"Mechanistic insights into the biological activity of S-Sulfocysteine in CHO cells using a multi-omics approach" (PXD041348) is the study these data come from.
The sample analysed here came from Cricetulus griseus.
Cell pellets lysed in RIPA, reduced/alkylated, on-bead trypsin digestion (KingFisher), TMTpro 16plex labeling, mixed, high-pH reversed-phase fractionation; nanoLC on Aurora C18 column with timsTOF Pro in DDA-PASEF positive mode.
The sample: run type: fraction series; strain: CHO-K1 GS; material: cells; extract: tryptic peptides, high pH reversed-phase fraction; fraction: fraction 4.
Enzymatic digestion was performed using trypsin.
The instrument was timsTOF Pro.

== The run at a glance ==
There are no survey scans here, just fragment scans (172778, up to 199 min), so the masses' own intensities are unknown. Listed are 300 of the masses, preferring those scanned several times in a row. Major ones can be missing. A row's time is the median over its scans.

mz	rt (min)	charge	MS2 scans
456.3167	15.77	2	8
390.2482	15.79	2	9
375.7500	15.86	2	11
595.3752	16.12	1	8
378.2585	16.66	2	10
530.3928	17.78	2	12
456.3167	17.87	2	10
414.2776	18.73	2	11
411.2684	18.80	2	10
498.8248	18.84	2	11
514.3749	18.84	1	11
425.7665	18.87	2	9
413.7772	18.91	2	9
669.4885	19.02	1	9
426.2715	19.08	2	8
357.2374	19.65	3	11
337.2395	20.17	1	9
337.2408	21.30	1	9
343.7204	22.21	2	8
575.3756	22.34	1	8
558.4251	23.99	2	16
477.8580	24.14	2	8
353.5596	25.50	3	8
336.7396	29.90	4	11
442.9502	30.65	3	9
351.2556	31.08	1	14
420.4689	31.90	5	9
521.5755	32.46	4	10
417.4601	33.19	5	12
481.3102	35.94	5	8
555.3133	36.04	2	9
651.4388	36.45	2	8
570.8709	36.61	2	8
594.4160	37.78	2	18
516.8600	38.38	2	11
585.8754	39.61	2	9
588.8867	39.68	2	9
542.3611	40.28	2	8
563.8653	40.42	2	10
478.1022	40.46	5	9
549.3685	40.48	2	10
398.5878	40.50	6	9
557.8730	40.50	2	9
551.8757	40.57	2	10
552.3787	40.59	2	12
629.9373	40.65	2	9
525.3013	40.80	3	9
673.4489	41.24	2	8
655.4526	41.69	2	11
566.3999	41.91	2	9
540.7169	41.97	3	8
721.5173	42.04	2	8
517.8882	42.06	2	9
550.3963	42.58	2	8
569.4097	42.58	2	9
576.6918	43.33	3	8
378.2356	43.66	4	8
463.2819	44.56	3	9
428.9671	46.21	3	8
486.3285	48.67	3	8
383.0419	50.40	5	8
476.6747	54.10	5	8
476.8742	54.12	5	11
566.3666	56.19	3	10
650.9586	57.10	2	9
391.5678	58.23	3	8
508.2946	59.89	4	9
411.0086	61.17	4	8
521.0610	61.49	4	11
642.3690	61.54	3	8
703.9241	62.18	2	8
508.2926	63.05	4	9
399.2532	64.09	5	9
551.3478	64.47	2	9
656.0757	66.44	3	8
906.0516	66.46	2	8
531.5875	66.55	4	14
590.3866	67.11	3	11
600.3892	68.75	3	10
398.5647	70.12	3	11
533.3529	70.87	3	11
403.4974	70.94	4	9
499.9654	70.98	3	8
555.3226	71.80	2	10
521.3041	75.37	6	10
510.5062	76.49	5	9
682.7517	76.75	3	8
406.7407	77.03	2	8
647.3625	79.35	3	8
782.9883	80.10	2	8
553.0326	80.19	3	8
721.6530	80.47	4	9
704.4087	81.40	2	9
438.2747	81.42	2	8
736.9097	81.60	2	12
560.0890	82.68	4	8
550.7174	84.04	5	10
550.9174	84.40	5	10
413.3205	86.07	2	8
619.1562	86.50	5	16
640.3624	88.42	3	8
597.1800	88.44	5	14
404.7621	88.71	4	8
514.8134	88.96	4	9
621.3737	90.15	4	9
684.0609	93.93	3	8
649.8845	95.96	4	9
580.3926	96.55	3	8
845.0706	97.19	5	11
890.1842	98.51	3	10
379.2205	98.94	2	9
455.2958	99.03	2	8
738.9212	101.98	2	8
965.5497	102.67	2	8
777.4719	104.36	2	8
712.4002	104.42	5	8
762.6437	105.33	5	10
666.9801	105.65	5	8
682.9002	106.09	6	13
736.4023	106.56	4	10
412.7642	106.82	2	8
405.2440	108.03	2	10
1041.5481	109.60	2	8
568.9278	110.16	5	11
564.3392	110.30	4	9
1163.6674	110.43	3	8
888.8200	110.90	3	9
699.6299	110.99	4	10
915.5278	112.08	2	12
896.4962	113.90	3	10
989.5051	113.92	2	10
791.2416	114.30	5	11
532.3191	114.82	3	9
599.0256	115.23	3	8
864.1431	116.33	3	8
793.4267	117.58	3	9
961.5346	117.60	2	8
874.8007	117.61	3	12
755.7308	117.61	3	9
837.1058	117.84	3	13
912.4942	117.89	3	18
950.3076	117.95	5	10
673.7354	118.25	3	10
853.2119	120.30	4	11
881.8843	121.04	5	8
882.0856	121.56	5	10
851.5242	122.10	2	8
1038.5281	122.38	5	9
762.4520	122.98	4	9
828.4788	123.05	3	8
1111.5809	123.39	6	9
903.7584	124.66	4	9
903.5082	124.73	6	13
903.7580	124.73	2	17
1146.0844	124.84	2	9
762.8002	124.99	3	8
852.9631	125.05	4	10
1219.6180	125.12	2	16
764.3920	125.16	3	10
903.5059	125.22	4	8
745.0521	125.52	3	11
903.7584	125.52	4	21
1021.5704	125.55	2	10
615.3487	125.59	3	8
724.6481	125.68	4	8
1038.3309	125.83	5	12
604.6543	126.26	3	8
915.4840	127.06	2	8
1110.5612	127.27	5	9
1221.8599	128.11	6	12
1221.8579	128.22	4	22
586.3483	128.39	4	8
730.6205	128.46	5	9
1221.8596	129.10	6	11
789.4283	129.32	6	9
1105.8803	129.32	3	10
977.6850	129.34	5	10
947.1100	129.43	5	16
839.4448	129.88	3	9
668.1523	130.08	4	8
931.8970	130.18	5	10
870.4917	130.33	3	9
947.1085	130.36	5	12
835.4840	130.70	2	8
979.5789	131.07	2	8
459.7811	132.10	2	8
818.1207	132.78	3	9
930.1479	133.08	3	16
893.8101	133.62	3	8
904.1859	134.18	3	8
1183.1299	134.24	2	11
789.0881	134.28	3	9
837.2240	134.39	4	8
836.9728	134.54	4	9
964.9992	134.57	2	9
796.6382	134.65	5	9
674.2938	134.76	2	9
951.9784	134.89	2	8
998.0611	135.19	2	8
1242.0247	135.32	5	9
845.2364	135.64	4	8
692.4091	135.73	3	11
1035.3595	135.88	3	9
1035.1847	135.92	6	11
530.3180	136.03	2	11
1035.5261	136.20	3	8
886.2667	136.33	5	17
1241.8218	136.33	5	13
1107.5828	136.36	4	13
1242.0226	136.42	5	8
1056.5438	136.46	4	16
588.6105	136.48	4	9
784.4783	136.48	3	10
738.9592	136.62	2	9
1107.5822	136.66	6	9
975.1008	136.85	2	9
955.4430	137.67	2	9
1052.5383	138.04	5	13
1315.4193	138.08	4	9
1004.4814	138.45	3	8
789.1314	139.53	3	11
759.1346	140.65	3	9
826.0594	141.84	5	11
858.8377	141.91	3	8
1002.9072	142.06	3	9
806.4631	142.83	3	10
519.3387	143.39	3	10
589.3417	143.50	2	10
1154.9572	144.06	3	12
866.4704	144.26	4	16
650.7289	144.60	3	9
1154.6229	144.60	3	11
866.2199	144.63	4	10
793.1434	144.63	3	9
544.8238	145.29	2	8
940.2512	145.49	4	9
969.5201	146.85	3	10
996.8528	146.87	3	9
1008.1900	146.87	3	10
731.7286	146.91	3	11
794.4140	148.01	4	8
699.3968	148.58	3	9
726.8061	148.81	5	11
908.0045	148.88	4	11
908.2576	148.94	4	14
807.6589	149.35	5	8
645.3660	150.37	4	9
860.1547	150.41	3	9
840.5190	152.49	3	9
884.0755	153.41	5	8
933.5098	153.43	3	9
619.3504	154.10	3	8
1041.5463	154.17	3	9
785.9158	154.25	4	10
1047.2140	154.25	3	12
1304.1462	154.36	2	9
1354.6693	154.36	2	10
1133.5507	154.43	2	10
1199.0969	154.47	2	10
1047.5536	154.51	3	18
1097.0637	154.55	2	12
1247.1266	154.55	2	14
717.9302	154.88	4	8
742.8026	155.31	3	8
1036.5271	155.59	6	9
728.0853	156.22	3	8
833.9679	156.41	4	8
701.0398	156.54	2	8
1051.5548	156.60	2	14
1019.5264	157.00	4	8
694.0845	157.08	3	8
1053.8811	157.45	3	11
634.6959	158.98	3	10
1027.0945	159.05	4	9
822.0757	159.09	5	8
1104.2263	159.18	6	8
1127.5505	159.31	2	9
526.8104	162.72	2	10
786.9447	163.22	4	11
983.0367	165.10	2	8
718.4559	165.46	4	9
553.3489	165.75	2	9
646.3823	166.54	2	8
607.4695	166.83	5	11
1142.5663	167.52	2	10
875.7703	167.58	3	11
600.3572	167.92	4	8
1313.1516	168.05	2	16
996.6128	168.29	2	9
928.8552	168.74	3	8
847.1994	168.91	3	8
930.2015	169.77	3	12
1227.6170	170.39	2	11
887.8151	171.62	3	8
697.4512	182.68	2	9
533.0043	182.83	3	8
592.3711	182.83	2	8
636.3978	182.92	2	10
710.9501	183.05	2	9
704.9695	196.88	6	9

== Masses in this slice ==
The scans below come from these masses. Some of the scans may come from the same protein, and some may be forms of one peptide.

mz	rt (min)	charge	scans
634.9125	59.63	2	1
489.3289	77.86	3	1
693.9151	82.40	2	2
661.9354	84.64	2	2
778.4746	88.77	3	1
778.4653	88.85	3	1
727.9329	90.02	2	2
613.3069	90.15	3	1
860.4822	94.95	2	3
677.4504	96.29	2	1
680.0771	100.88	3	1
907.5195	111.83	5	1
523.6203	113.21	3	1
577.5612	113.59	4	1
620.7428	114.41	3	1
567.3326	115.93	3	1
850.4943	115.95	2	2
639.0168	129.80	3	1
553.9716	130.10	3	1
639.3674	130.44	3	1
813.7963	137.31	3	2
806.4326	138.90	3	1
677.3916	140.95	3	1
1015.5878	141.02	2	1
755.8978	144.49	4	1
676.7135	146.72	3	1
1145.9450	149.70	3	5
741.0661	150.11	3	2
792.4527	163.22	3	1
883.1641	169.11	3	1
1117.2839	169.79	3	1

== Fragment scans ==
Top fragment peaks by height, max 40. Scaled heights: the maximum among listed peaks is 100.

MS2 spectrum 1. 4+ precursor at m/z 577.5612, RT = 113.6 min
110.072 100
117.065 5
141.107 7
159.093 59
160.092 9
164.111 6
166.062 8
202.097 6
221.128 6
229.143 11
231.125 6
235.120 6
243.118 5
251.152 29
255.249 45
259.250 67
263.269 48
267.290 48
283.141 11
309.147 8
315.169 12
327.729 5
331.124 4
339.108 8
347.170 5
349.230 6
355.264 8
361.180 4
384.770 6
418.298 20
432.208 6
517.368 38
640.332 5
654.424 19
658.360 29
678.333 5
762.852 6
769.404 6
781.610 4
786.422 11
Peak annotations:
- 110.072: imm. H
- 159.093: imm. W
- 251.152: int. HL
- 331.124: int. NSE
- 418.298: b1+
- 517.368: b2+
- 654.424: b3+
- 658.360: y5+
- 769.404: y6-NH3+
- 786.422: y6+
Sequence: (tmtpro)-LVHLWNSETHQPLWSR
Probability correct: 90%
Could also be: none found

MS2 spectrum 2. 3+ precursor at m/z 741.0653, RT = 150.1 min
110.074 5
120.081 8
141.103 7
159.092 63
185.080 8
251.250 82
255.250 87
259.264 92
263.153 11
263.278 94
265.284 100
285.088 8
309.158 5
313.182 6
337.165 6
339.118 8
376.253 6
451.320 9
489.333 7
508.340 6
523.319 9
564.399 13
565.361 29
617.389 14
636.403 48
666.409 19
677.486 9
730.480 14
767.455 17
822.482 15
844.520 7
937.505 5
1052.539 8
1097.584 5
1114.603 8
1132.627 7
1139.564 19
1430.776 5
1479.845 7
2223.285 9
Peak annotations:
- 120.081: imm. F
- 159.092: imm. W
- 376.253: b1+
- 451.320: y1+
- 508.340: y2+
- 523.319: b2+
- 565.361: y3+
- 636.403: b3+
- 666.409: y4+
- 767.455: y5+
- 822.482: b4+
- 937.505: b5+
- 1052.539: b6+
- 1139.564: b7+
Sequence: (tmtpro)-AFLWDDSMALTTGGK(tmtpro)
Probability correct: 99%
Could also be: none found

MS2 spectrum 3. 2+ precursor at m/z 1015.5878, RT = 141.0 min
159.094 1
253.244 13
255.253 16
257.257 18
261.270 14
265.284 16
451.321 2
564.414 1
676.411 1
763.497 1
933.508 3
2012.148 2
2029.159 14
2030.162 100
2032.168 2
Peak annotations:
- 451.321: y1+
- 564.414: y2+
- 763.497: y4+
- 2030.162: precursor+
Sequence: (tmtpro)-ILGSC(cam)TSLMQAIK(tmtpro)
Probability correct: 90%
Could also be: none found

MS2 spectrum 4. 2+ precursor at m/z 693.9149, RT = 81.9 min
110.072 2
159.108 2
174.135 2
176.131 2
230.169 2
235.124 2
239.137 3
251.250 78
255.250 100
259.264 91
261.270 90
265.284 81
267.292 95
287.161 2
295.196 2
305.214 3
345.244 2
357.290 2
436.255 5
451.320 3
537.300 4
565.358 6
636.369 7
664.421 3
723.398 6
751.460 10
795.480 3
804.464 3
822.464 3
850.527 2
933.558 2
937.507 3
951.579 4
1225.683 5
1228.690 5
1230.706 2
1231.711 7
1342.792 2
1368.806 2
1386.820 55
Peak annotations:
- 305.214: whole tag
- 436.255: b1+
- 451.320: y1+
- 537.300: b2+
- 565.358: y2+
- 636.369: b3+
- 664.421: y3+
- 723.398: b4+
- 751.460: y4+
- 804.464: b5-H2O+
- 822.464: b5+
- 850.527: y5+
- 933.558: y6-H2O+
- 951.579: y6+
- 1386.820: precursor+
Sequence: (tmtpro)-MTVSVNK(tmtpro)
Probability correct: 90%
Could also be: none found

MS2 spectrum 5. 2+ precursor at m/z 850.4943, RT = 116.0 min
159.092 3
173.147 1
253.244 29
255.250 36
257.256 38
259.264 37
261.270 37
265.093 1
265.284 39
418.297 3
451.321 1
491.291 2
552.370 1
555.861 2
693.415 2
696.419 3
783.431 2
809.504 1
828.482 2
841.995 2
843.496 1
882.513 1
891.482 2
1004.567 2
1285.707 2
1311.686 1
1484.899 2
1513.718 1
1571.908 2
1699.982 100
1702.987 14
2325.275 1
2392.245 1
Peak annotations:
- 159.092: imm. W
- 451.321: y1+
- 491.291: b1+
- 696.419: y4+
- 809.504: y5+
- 891.482: b5+
- 1004.567: b6+
- 1699.982: precursor+
Sequence: (tmtpro)-WTEGLISASK(tmtpro)
Probability correct: 90%
Could also be: none found

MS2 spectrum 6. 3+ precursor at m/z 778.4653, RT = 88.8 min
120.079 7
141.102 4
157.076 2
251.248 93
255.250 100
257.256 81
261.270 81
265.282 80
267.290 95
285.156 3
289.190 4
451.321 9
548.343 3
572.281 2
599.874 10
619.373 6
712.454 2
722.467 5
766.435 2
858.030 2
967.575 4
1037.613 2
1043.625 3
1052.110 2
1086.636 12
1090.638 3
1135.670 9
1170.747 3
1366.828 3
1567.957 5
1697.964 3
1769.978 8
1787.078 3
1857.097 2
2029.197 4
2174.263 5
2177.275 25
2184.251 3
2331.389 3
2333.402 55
Peak annotations:
- 120.079: imm. F
- 451.321: y1+
- 548.343: b3+
- 599.874: b6++
- 619.373: b4+
- 722.467: y4+
- 766.435: b5+
- 858.030: y11++
- 967.575: y7+
- 1135.670: y9+
- 1366.828: b8+
- 1567.957: y10+
- 1769.978: b13+
- 1857.097: y13+
- 2333.402: precursor+
Sequence: (tmtpro)-TAAAFK(tmtpro)PAGSTSAIK(tmtpro)
Probability correct: 90%
Could also be: none found

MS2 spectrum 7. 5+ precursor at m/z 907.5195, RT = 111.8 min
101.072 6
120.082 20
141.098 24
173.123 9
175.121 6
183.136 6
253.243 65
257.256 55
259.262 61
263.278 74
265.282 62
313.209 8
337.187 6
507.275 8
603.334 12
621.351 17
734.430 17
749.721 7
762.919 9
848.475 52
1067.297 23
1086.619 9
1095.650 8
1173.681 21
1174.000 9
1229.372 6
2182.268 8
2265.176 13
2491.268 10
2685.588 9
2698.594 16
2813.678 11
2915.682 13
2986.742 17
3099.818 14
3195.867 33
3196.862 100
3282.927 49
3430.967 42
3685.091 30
Peak annotations:
- 101.072: imm. Q
- 120.082: imm. F
- 175.121: y1+
- 603.334: b3-H2O+
- 621.351: b3+
- 734.430: b4+
- 762.919: y13++
- 848.475: b5+
- 1229.372: y28+++
- 2915.682: y20+
- 2986.742: y21+
- 3099.818: y22+
- 3196.862: y23+
- 3430.967: y25+
Sequence: (tmtpro)-TQSLNPASFSPLATQAK(tmtpro)PEK(tmtpro)PSTLQRPQETVIR
Probability correct: 90%
Could also be: none found

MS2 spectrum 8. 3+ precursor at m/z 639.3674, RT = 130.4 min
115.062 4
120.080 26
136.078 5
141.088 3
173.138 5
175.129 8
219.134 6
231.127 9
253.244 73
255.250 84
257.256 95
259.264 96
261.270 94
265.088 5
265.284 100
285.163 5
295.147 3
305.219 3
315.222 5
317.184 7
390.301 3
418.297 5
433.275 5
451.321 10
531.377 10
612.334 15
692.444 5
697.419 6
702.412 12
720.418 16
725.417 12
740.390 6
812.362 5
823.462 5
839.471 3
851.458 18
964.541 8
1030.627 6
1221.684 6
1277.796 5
Peak annotations:
- 433.275: b1+
- 451.321: y1+
- 702.412: b4-H2O+
- 720.418: b4+
- 740.390: y3+
- 823.462: a5+
- 851.458: b5+
- 964.541: b6+
Sequence: (tmtpro)-QLSSMLVLEC(cam)K(tmtpro)
Probability correct: 90%
Could also be: none found

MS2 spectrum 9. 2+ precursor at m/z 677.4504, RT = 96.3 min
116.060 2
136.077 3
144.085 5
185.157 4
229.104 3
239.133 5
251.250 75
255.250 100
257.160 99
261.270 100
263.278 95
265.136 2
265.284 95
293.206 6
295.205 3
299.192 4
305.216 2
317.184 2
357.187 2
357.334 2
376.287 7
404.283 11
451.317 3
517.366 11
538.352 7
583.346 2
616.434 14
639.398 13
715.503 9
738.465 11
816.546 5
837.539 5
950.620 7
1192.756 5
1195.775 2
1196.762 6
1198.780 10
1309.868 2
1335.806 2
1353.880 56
Peak annotations:
- 305.216: whole tag
- 376.287: a1+
- 404.283: b1+
- 451.317: y1+
- 517.366: b2+
- 538.352: y2+
- 616.434: b3+
- 639.398: y3+
- 715.503: b4+
- 738.465: y4+
- 816.546: b5+
- 837.539: y5+
- 950.620: y6+
Sequence: (tmtpro)-VLVVTSK(tmtpro)
Probability correct: 90%
Could also be: none found

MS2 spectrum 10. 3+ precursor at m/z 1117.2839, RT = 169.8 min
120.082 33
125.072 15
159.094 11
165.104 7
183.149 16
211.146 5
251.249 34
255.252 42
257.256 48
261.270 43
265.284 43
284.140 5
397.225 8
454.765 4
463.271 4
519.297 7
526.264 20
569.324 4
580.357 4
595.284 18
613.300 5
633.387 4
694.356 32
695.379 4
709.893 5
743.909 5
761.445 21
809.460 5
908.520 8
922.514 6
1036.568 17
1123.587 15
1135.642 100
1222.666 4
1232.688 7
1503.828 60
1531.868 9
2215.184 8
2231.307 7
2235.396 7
Peak annotations:
- 120.082: imm. F
- 159.094: imm. W
- 284.140: int. PW
- 397.225: int. PWL
- 526.264: int. PWLE
- 580.357: y2+
- 613.300: int. PWLES
- 633.387: b4+
- 695.379: y3+
- 743.909: y11-NH3++
- 761.445: b5+
- 908.520: b6+
- 922.514: y5+
- 1036.568: b7+
- 1123.587: y7+
- 1135.642: b8+
- 1222.666: y8+
- 1232.688: b9+
- 1503.828: y11+
- 1531.868: b11+
- 2215.184: y17+
Sequence: (tmtpro)-TVGAQFQVPWLESVPIAVSNNIDEK(tmtpro)
Probability correct: 99%
Could also be: none found

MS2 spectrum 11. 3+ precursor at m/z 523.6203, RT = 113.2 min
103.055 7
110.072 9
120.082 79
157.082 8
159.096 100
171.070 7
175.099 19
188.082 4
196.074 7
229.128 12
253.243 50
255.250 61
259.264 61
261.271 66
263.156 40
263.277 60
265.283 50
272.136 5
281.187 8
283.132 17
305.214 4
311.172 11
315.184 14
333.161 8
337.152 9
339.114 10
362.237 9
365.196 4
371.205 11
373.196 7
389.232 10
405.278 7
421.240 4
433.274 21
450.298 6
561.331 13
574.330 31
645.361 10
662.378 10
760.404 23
Peak annotations:
- 120.082: imm. F
- 272.136: y2-NH3+
- 305.214: whole tag
- 362.237: b1+
- 371.205: y3-NH3+
- 405.278: a2+
- 433.274: b2+
- 561.331: b3+
- 574.330: y5+
- 645.361: b4-NH3+
- 662.378: b4+
- 760.404: y6+
Sequence: (tmtpro)-GAQTFWSVVNR
Probability correct: 99%
Could also be: none found

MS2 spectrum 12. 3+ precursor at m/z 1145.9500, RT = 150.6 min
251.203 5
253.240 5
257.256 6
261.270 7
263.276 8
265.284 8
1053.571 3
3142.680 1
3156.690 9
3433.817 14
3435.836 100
Peak annotations: nothing assigned
Sequence: unidentified

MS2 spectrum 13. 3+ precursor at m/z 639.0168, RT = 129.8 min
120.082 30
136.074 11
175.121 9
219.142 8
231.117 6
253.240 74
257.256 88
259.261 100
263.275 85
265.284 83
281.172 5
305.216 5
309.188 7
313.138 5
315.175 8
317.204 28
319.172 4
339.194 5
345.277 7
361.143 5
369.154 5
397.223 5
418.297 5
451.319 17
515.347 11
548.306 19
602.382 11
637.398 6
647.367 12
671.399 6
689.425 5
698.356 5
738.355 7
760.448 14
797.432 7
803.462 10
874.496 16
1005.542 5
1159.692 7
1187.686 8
Peak annotations:
- 305.216: whole tag
- 451.319: y1+
- 515.347: b2+
- 602.382: b3+
- 637.398: y2+
- 671.399: b4-H2O+
- 689.425: b4+
- 797.432: y3+
- 803.462: b5+
- 874.496: b6+
- 1005.542: b7+
Sequence: (tmtpro)-PLSSNAMLC(cam)WK(tmtpro)
Probability correct: 90%
Could also be: none found

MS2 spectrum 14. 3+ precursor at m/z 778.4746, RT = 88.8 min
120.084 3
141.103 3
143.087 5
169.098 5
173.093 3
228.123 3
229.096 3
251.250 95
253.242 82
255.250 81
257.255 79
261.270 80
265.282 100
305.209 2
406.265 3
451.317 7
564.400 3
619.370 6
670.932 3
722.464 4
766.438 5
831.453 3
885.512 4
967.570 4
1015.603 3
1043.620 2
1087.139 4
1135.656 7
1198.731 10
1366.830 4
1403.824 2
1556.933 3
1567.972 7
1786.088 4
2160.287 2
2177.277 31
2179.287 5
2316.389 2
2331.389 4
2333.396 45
Same precursor as scan 6 and at about the same time. The peaks in common include that scan's b4+, b5+, b8+, y1+, y4+, y7+, y9+ and y10+.
Peak annotations:
- 406.265: b1+
- 451.317: y1+
- 564.400: y2+
- 619.370: b4+
- 722.464: y4+
- 766.438: b5+
- 885.512: b13++
- 967.570: y7+
- 1135.656: y9+
- 1198.731: b6+
- 1366.830: b8+
- 1567.972: y10+
- 2333.396: precursor+
Sequence: (tmtpro)-TAAAFK(tmtpro)PAGSTSAIK(tmtpro)
Probability correct: 90%
Could also be: none found

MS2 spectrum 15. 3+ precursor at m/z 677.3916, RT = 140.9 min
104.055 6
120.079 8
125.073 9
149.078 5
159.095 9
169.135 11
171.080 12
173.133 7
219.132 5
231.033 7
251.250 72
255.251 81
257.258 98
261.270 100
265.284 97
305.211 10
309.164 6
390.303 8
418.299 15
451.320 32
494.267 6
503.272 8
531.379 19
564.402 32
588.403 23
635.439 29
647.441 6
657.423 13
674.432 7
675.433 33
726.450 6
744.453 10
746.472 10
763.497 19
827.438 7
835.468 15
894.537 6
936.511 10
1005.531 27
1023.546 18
Same neutral mass as scan 3, in a different charge state and at about the same time. The peaks in common include that scan's y1+, y2+ and y4+.
Peak annotations:
- 305.211: whole tag
- 390.303: a1+
- 418.299: b1+
- 451.320: y1+
- 531.379: b2+
- 564.402: y2+
- 588.403: b3+
- 635.439: y3+
- 647.441: a4+
- 657.423: b4-H2O+
- 675.433: b4+
- 746.472: y4-NH3+
- 763.497: y4+
- 835.468: b5+
- 894.537: y5+
- 936.511: b6+
- 1005.531: b7-H2O+
- 1023.546: b7+
Sequence: (tmtpro)-ILGSC(cam)TSLMQAIK(tmtpro)
Probability correct: 99%
Could also be: none found

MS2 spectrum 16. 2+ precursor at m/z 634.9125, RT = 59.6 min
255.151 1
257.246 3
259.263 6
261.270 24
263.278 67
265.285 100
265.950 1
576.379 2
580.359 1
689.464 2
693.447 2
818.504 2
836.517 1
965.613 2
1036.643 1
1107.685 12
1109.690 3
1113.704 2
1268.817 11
Peak annotations: nothing assigned
Sequence: no reliable match

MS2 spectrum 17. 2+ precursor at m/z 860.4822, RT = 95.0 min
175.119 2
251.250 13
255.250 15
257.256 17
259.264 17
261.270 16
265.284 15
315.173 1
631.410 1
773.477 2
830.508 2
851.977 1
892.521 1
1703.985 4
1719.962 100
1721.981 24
Peak annotations:
- 175.119: y1+
- 315.173: y3-H2O+
- 851.977: precursor-NH3++
- 1719.962: precursor+
Sequence: (tmtpro)-GSLNLTQLQQASR
Probability correct: 60%
Could also be: none found

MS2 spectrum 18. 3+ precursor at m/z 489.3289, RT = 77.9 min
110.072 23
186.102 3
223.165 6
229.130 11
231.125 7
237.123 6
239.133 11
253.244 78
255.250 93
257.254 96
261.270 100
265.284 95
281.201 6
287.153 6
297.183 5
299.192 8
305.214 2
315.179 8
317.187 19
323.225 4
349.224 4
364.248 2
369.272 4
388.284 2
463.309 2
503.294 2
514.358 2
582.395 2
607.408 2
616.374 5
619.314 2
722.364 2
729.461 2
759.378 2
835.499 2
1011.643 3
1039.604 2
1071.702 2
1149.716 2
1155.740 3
Peak annotations:
- 305.214: whole tag
- 503.294: y5+
- 616.374: y6+
- 729.461: y7+
Sequence: (tmtpro)-K(tmtpro)ILLAGSR
Probability correct: 70%
Could also be: none found

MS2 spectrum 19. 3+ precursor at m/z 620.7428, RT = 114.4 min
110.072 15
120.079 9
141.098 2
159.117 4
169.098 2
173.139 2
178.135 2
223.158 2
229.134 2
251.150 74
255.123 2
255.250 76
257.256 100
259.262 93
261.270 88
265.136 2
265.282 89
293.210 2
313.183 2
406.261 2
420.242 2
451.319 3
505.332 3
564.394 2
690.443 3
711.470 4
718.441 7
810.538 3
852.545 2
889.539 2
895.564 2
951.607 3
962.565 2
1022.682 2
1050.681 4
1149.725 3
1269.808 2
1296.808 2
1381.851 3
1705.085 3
Peak annotations:
- 120.079: imm. F
- 420.242: b1+
- 451.319: y1+
- 564.394: y2+
- 711.470: y3+
- 810.538: y4+
- 852.545: b2+
- 951.607: b3+
- 1022.682: a4+
- 1050.681: b4+
- 1296.808: b6+
Sequence: (tmtpro)-DK(tmtpro)VVVFLK(tmtpro)
Probability correct: 90%
Could also be: none found

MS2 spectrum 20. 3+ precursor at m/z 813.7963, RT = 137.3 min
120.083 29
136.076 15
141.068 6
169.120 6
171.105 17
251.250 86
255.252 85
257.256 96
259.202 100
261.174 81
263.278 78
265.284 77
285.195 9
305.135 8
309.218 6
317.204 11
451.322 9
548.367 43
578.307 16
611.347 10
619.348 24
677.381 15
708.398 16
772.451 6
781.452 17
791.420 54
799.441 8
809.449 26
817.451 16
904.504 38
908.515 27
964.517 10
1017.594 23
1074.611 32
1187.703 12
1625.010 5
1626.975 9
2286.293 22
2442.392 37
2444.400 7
Peak annotations:
- 451.322: y1+
- 548.367: y2+
- 578.307: b3+
- 677.381: b4+
- 708.398: y3+
- 791.420: b5+
- 809.449: y4+
- 904.504: b6+
- 908.515: y5+
- 1017.594: b7+
- 1074.611: b8+
- 1187.703: b9+
Sequence: (tmtpro)-GSEVNIIGIGTSVVTC(cam)PK(tmtpro)
Probability correct: 99%
Could also be: none found
Probably co-isolated: (tmtpro)-GWAPTFIGYSM(ox)QGLC(cam)K(tmtpro), charge 3, m/z 814.09; its peaks: y2+ 611.347, b3+ 619.348, y4+ 781.452, b5+ 817.451, b6+ 964.517

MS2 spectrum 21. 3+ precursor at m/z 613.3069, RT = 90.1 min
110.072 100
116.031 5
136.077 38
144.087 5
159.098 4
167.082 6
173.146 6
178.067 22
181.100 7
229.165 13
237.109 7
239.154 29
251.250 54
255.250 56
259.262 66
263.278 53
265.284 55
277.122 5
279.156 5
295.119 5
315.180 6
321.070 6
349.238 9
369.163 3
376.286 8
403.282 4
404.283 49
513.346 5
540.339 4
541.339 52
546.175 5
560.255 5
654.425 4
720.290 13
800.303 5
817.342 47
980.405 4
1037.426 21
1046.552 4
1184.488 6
Peak annotations:
- 110.072: imm. H
- 136.077: imm. Y
- 321.070: int. C(cam)C(cam)
- 376.286: a1+
- 404.283: b1+
- 513.346: a2+
- 541.339: b2+
- 546.175: int. PC(cam)C(cam)Q
- 560.255: y4+
- 654.425: b3+
- 720.290: y5+
- 817.342: y6+
- 980.405: y7+
- 1037.426: y8+
- 1184.488: y9+
Sequence: (tmtpro)-VHLFGYPC(cam)C(cam)QPR
Probability correct: 99%
Could also be: none found

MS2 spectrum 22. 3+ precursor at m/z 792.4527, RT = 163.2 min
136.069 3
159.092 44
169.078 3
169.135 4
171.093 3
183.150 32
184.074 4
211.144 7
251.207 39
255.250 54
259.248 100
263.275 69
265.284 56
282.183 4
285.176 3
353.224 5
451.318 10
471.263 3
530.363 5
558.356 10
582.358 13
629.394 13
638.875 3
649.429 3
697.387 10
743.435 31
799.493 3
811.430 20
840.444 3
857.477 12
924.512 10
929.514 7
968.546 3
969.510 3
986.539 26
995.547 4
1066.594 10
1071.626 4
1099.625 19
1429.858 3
Peak annotations:
- 159.092: imm. W
- 282.183: int. PIA
- 451.318: y1+
- 530.363: a3+
- 558.356: b3+
- 582.358: y2+
- 629.394: b4+
- 697.387: y3+
- 743.435: b5+
- 811.430: y4+
- 924.512: y5+
- 929.514: b6+
- 969.510: b7-NH3+
- 986.539: b7+
- 995.547: y6+
- 1066.594: y7+
- 1071.626: a8+
- 1099.625: b8+
Sequence: (tmtpro)-GPVANWGLPIAAINDMK(tmtpro)
Probability correct: 99%
Could also be: none found

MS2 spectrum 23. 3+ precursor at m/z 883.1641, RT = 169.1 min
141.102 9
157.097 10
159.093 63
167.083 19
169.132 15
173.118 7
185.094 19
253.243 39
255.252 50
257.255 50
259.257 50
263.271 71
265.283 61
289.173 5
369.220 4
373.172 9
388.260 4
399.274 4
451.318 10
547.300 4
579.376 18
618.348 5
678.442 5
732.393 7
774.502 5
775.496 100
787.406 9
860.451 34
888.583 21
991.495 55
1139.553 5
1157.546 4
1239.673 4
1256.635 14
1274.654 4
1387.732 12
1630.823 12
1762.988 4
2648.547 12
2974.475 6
Peak annotations:
- 159.093: imm. W
- 388.260: y4++
- 451.318: y1+
- 579.376: y2+
- 618.348: b3+
- 678.442: y3+
- 732.393: b4+
- 775.496: y4+
- 860.451: b5+
- 888.583: y5+
- 991.495: b6+
- 1256.635: b9-H2O+
- 1274.654: b9+
- 1387.732: b10+
Sequence: (tmtpro)-NQANQMPSVLWWLPVQK(tmtpro)
Probability correct: 99%
Could also be: none found

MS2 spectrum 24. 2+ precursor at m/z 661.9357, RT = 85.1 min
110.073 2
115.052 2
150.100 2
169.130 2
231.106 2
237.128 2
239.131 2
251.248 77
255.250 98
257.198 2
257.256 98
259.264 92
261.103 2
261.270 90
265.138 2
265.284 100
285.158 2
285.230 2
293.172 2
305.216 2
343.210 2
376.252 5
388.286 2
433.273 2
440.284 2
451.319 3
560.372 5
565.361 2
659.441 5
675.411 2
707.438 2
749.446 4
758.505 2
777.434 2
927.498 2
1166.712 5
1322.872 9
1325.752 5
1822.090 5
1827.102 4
Peak annotations:
- 305.216: whole tag
- 376.252: b1+
- 451.319: y1+
- 560.372: b3+
- 565.361: y2+
- 659.441: b4+
- 758.505: b5+
Sequence: (tmtpro)-AIAVVNK(tmtpro)
Probability correct: 90%
Could also be: none found

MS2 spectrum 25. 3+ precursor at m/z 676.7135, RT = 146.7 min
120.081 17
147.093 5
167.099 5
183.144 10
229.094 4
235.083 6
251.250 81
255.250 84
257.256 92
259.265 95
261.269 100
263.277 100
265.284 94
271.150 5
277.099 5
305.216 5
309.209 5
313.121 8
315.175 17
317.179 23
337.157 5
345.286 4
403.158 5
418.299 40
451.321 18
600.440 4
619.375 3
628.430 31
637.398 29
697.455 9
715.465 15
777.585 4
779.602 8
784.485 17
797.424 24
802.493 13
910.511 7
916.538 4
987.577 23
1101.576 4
Relative to scan 13, this peptide measures about 113.09 Da heavier. The peaks in common include scan 13's y1+, y2+ and y3+. Shifted by that mass: scan 13's b2+ to 628.430 (b3+ here), b3+ to 715.465 (b4+ here), b5+ to 916.538 (b6+ here), b6+ to 987.577 (b7+ here).
Peak annotations:
- 305.216: whole tag
- 418.299: b1+
- 451.321: y1+
- 600.440: a3+
- 628.430: b3+
- 637.398: y2+
- 697.455: b4-H2O+
- 715.465: b4+
- 784.485: b5-H2O+
- 797.424: y3+
- 802.493: b5+
- 910.511: y4+
- 916.538: b6+
- 987.577: b7+
- 1101.576: b8-NH3+
Sequence: (tmtpro)-LPLSSNAMLC(cam)WK(tmtpro)
Probability correct: 99%
Could also be: none found

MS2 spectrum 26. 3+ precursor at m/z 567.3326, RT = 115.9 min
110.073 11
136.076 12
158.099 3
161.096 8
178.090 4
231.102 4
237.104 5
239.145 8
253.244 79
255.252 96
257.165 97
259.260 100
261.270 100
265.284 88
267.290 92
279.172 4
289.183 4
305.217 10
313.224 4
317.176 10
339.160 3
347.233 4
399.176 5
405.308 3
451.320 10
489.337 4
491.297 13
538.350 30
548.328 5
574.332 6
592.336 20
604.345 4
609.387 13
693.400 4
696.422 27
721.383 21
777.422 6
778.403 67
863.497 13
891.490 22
Same neutral mass as scan 5, in a different charge state and at about the same time. Recurring here: scan 5's b1+, b5+, y1+ and y4+.
Peak annotations:
- 451.320: y1+
- 491.297: b1+
- 538.350: y2+
- 574.332: b2-H2O+
- 592.336: b2+
- 609.387: y3+
- 696.422: y4+
- 721.383: b3+
- 778.403: b4+
- 863.497: a5+
- 891.490: b5+
Sequence: (tmtpro)-WTEGLISASK(tmtpro)
Probability correct: 99%
Could also be: none found

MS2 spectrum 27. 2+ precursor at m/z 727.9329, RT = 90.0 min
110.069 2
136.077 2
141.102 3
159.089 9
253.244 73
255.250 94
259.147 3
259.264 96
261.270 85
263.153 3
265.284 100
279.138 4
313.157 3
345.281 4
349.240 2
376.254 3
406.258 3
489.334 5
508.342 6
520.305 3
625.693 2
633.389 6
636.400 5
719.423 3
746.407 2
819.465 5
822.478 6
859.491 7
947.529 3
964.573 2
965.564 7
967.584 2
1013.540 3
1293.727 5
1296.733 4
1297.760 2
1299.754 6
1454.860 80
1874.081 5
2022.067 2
Peak annotations:
- 159.089: imm. W
- 406.258: b1+
- 508.342: y2+
- 520.305: b2+
- 633.389: b3+
- 636.400: y3+
- 719.423: precursor-NH3++
- 819.465: b4+
- 822.478: y4+
- 947.529: b5+
- 1454.860: precursor+
Sequence: (tmtpro)-TNLWQGK(tmtpro)
Probability correct: 90%
Could also be: none found

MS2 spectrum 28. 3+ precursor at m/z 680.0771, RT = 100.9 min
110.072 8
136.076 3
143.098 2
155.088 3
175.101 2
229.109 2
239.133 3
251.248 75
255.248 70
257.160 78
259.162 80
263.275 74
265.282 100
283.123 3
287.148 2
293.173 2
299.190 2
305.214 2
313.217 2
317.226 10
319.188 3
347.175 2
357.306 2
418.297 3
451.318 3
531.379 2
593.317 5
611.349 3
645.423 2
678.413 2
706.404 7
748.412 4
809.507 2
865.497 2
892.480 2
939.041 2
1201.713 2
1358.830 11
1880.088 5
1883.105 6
Peak annotations:
- 136.076: imm. Y
- 305.214: whole tag
- 418.297: b1+
- 451.318: y1+
- 531.379: b2+
- 645.423: b3+
Sequence: (tmtpro)-LINYEMSK(tmtpro)K(tmtpro)
Probability correct: 90%
Could also be: none found

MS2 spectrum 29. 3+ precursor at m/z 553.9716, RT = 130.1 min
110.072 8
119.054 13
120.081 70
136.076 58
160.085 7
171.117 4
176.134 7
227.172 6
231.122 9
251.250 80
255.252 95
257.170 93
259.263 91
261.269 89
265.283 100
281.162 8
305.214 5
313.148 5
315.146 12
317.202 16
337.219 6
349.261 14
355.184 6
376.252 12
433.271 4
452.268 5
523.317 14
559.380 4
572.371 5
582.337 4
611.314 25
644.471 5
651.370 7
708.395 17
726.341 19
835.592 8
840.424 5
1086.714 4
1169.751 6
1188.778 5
Peak annotations:
- 120.081: imm. F
- 136.076: imm. Y
- 305.214: whole tag
- 376.252: b1+
- 523.317: b2+
- 611.314: y5+
- 651.370: b3+
- 708.395: b4+
- 726.341: y6+
Sequence: (tmtpro)-AFQGLLDSYSVR
Probability correct: 99%
Could also be: none found

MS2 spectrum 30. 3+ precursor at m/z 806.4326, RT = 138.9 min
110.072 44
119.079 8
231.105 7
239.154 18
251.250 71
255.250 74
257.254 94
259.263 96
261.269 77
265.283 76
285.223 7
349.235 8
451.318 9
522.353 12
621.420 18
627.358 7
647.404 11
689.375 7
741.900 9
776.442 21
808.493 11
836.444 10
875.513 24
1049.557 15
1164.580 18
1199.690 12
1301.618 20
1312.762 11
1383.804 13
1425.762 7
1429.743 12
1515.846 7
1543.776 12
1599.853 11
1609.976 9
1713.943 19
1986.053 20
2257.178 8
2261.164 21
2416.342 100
Peak annotations:
- 110.072: imm. H
- 627.358: b9++
- 647.404: b3+
- 689.375: y6+
- 741.900: b12++
- 776.442: b4+
- 836.444: y7+
- 875.513: b5+
- 1049.557: y10+
- 1164.580: y11+
- 1425.762: b11+
Sequence: (tmtpro)-ITQEVLGAHDGGVFGLC(cam)ALR
Probability correct: 99%
Could also be: none found

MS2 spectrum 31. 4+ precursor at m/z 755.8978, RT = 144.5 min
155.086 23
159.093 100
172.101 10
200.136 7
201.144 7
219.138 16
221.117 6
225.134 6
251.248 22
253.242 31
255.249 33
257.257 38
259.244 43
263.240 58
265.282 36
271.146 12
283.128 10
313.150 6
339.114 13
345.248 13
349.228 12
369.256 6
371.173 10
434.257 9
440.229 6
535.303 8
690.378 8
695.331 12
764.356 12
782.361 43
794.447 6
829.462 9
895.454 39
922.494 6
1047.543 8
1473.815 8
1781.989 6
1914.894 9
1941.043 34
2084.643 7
Peak annotations:
- 159.093: imm. W
- 434.257: b1+
- 440.229: y3+
- 535.303: b2+
- 690.378: y5+
- 695.331: b3+
- 764.356: b4-H2O+
- 782.361: b4+
- 829.462: y14++
- 895.454: b5+
- 1473.815: y12+
Sequence: (tmtpro)-ETC(cam)SLWPGQALSLQVEQVLHHQR
Probability correct: 90%
Could also be: none found

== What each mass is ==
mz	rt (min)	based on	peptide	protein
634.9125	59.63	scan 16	no label	-
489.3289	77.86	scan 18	(tmtpro)-K(tmtpro)ILLAGSR (uncertain)	Hip1, if the peptide is right
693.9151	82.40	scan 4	(tmtpro)-MTVSVNK(tmtpro)	Hip1
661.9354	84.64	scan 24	(tmtpro)-AIAVVNK(tmtpro)	Afdn
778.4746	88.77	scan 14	(tmtpro)-TAAAFK(tmtpro)PAGSTSAIK(tmtpro)	Pdlim5
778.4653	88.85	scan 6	(tmtpro)-TAAAFK(tmtpro)PAGSTSAIK(tmtpro)	Pdlim5
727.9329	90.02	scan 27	(tmtpro)-TNLWQGK(tmtpro)	Sumf2
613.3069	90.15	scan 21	(tmtpro)-VHLFGYPC(cam)C(cam)QPR	Eml2
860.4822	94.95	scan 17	(tmtpro)-GSLNLTQLQQASR (uncertain)	Hip1, if the peptide is right
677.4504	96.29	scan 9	(tmtpro)-VLVVTSK(tmtpro)	Hip1
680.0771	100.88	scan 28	(tmtpro)-LINYEMSK(tmtpro)K(tmtpro)	Mpc1
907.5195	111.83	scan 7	(tmtpro)-TQSLNPASFSPLATQAK(tmtpro)PEK(tmtpro)PSTLQRPQETVIR	Afdn
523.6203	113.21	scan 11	(tmtpro)-GAQTFWSVVNR	Hip1
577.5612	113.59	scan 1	(tmtpro)-LVHLWNSETHQPLWSR	Eml2
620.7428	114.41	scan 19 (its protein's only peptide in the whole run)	(tmtpro)-DK(tmtpro)VVVFLK(tmtpro)	Glutaredoxin-related protein 5, mitochondrial (A0A8C2LCL4) (rests on one peptide)
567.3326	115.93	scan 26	(tmtpro)-WTEGLISASK(tmtpro)	Hip1
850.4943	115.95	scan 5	(tmtpro)-WTEGLISASK(tmtpro)	Hip1
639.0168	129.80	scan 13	(tmtpro)-PLSSNAMLC(cam)WK(tmtpro)	Hip1
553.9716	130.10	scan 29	(tmtpro)-AFQGLLDSYSVR	Nicotinate phosphoribosyltransferase (A0A061IGU8)
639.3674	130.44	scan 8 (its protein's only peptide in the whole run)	(tmtpro)-QLSSMLVLEC(cam)K(tmtpro)	Cttnbp2nl (rests on one peptide)
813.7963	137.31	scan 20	(tmtpro)-GSEVNIIGIGTSVVTC(cam)PK(tmtpro)	Nicotinate phosphoribosyltransferase (A0A061IGU8)
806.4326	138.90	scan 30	(tmtpro)-ITQEVLGAHDGGVFGLC(cam)ALR	Eml2
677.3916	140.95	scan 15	(tmtpro)-ILGSC(cam)TSLMQAIK(tmtpro)	Hip1
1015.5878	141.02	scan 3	(tmtpro)-ILGSC(cam)TSLMQAIK(tmtpro)	Hip1
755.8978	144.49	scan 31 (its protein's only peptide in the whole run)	(tmtpro)-ETC(cam)SLWPGQALSLQVEQVLHHQR	Srm (rests on one peptide)
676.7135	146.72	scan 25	(tmtpro)-LPLSSNAMLC(cam)WK(tmtpro)	Hip1
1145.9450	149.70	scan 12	no label	-
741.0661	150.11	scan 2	(tmtpro)-AFLWDDSMALTTGGK(tmtpro)	Eml2
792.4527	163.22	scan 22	(tmtpro)-GPVANWGLPIAAINDMK(tmtpro)	Mpc1
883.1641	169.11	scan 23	(tmtpro)-NQANQMPSVLWWLPVQK(tmtpro)	Sumf2
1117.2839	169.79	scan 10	(tmtpro)-TVGAQFQVPWLESVPIAVSNNIDEK(tmtpro)	Nicotinate phosphoribosyltransferase (A0A061IGU8)

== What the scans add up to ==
- Scans 1, 2, 21 and 30: 4 peptides of Echinoderm microtubule-associated protein-like 2 isoform X2 (Eml2, A0A9J7K9H7). These scans cover residues 431-450, 546-561, 743-754 and 771-785 of its 795 residues.
- Scans 3, 4, 5, 9, 11, 13, 15, 25 and 26: 7 peptides of Huntingtin-interacting protein 1 (Hip1, A0A9J7FYA6). These scans cover residues 6-12, 38-60, 789-808 and 834-843 of its 1003 residues. Scans 17 and 18 may belong here too.
- Scans 7 and 24: 2 peptides of Afadin (Afdn, A0A8C2LYR5). These scans cover residues 663-669 and 1452-1484 of its 1828 residues.
- Scans 10, 20 and 29: 3 peptides of Nicotinate phosphoribosyltransferase (H671_2g6375, A0A061IGU8). These scans cover residues 280-291, 335-359 and 368-385 of its 973 residues.
- Scans 22 and 28: 2 peptides of Mitochondrial pyruvate carrier (Mpc1, A0A8C2N5L4). These scans cover residues 29-45 and 98-106 of its 109 residues.
- Scans 23 and 27: 2 peptides of Inactive C-alpha-formylglycine-generating enzyme 2 (Sumf2, A0A9J7FWC9). These scans cover residues 105-121 and 191-197 of its 299 residues.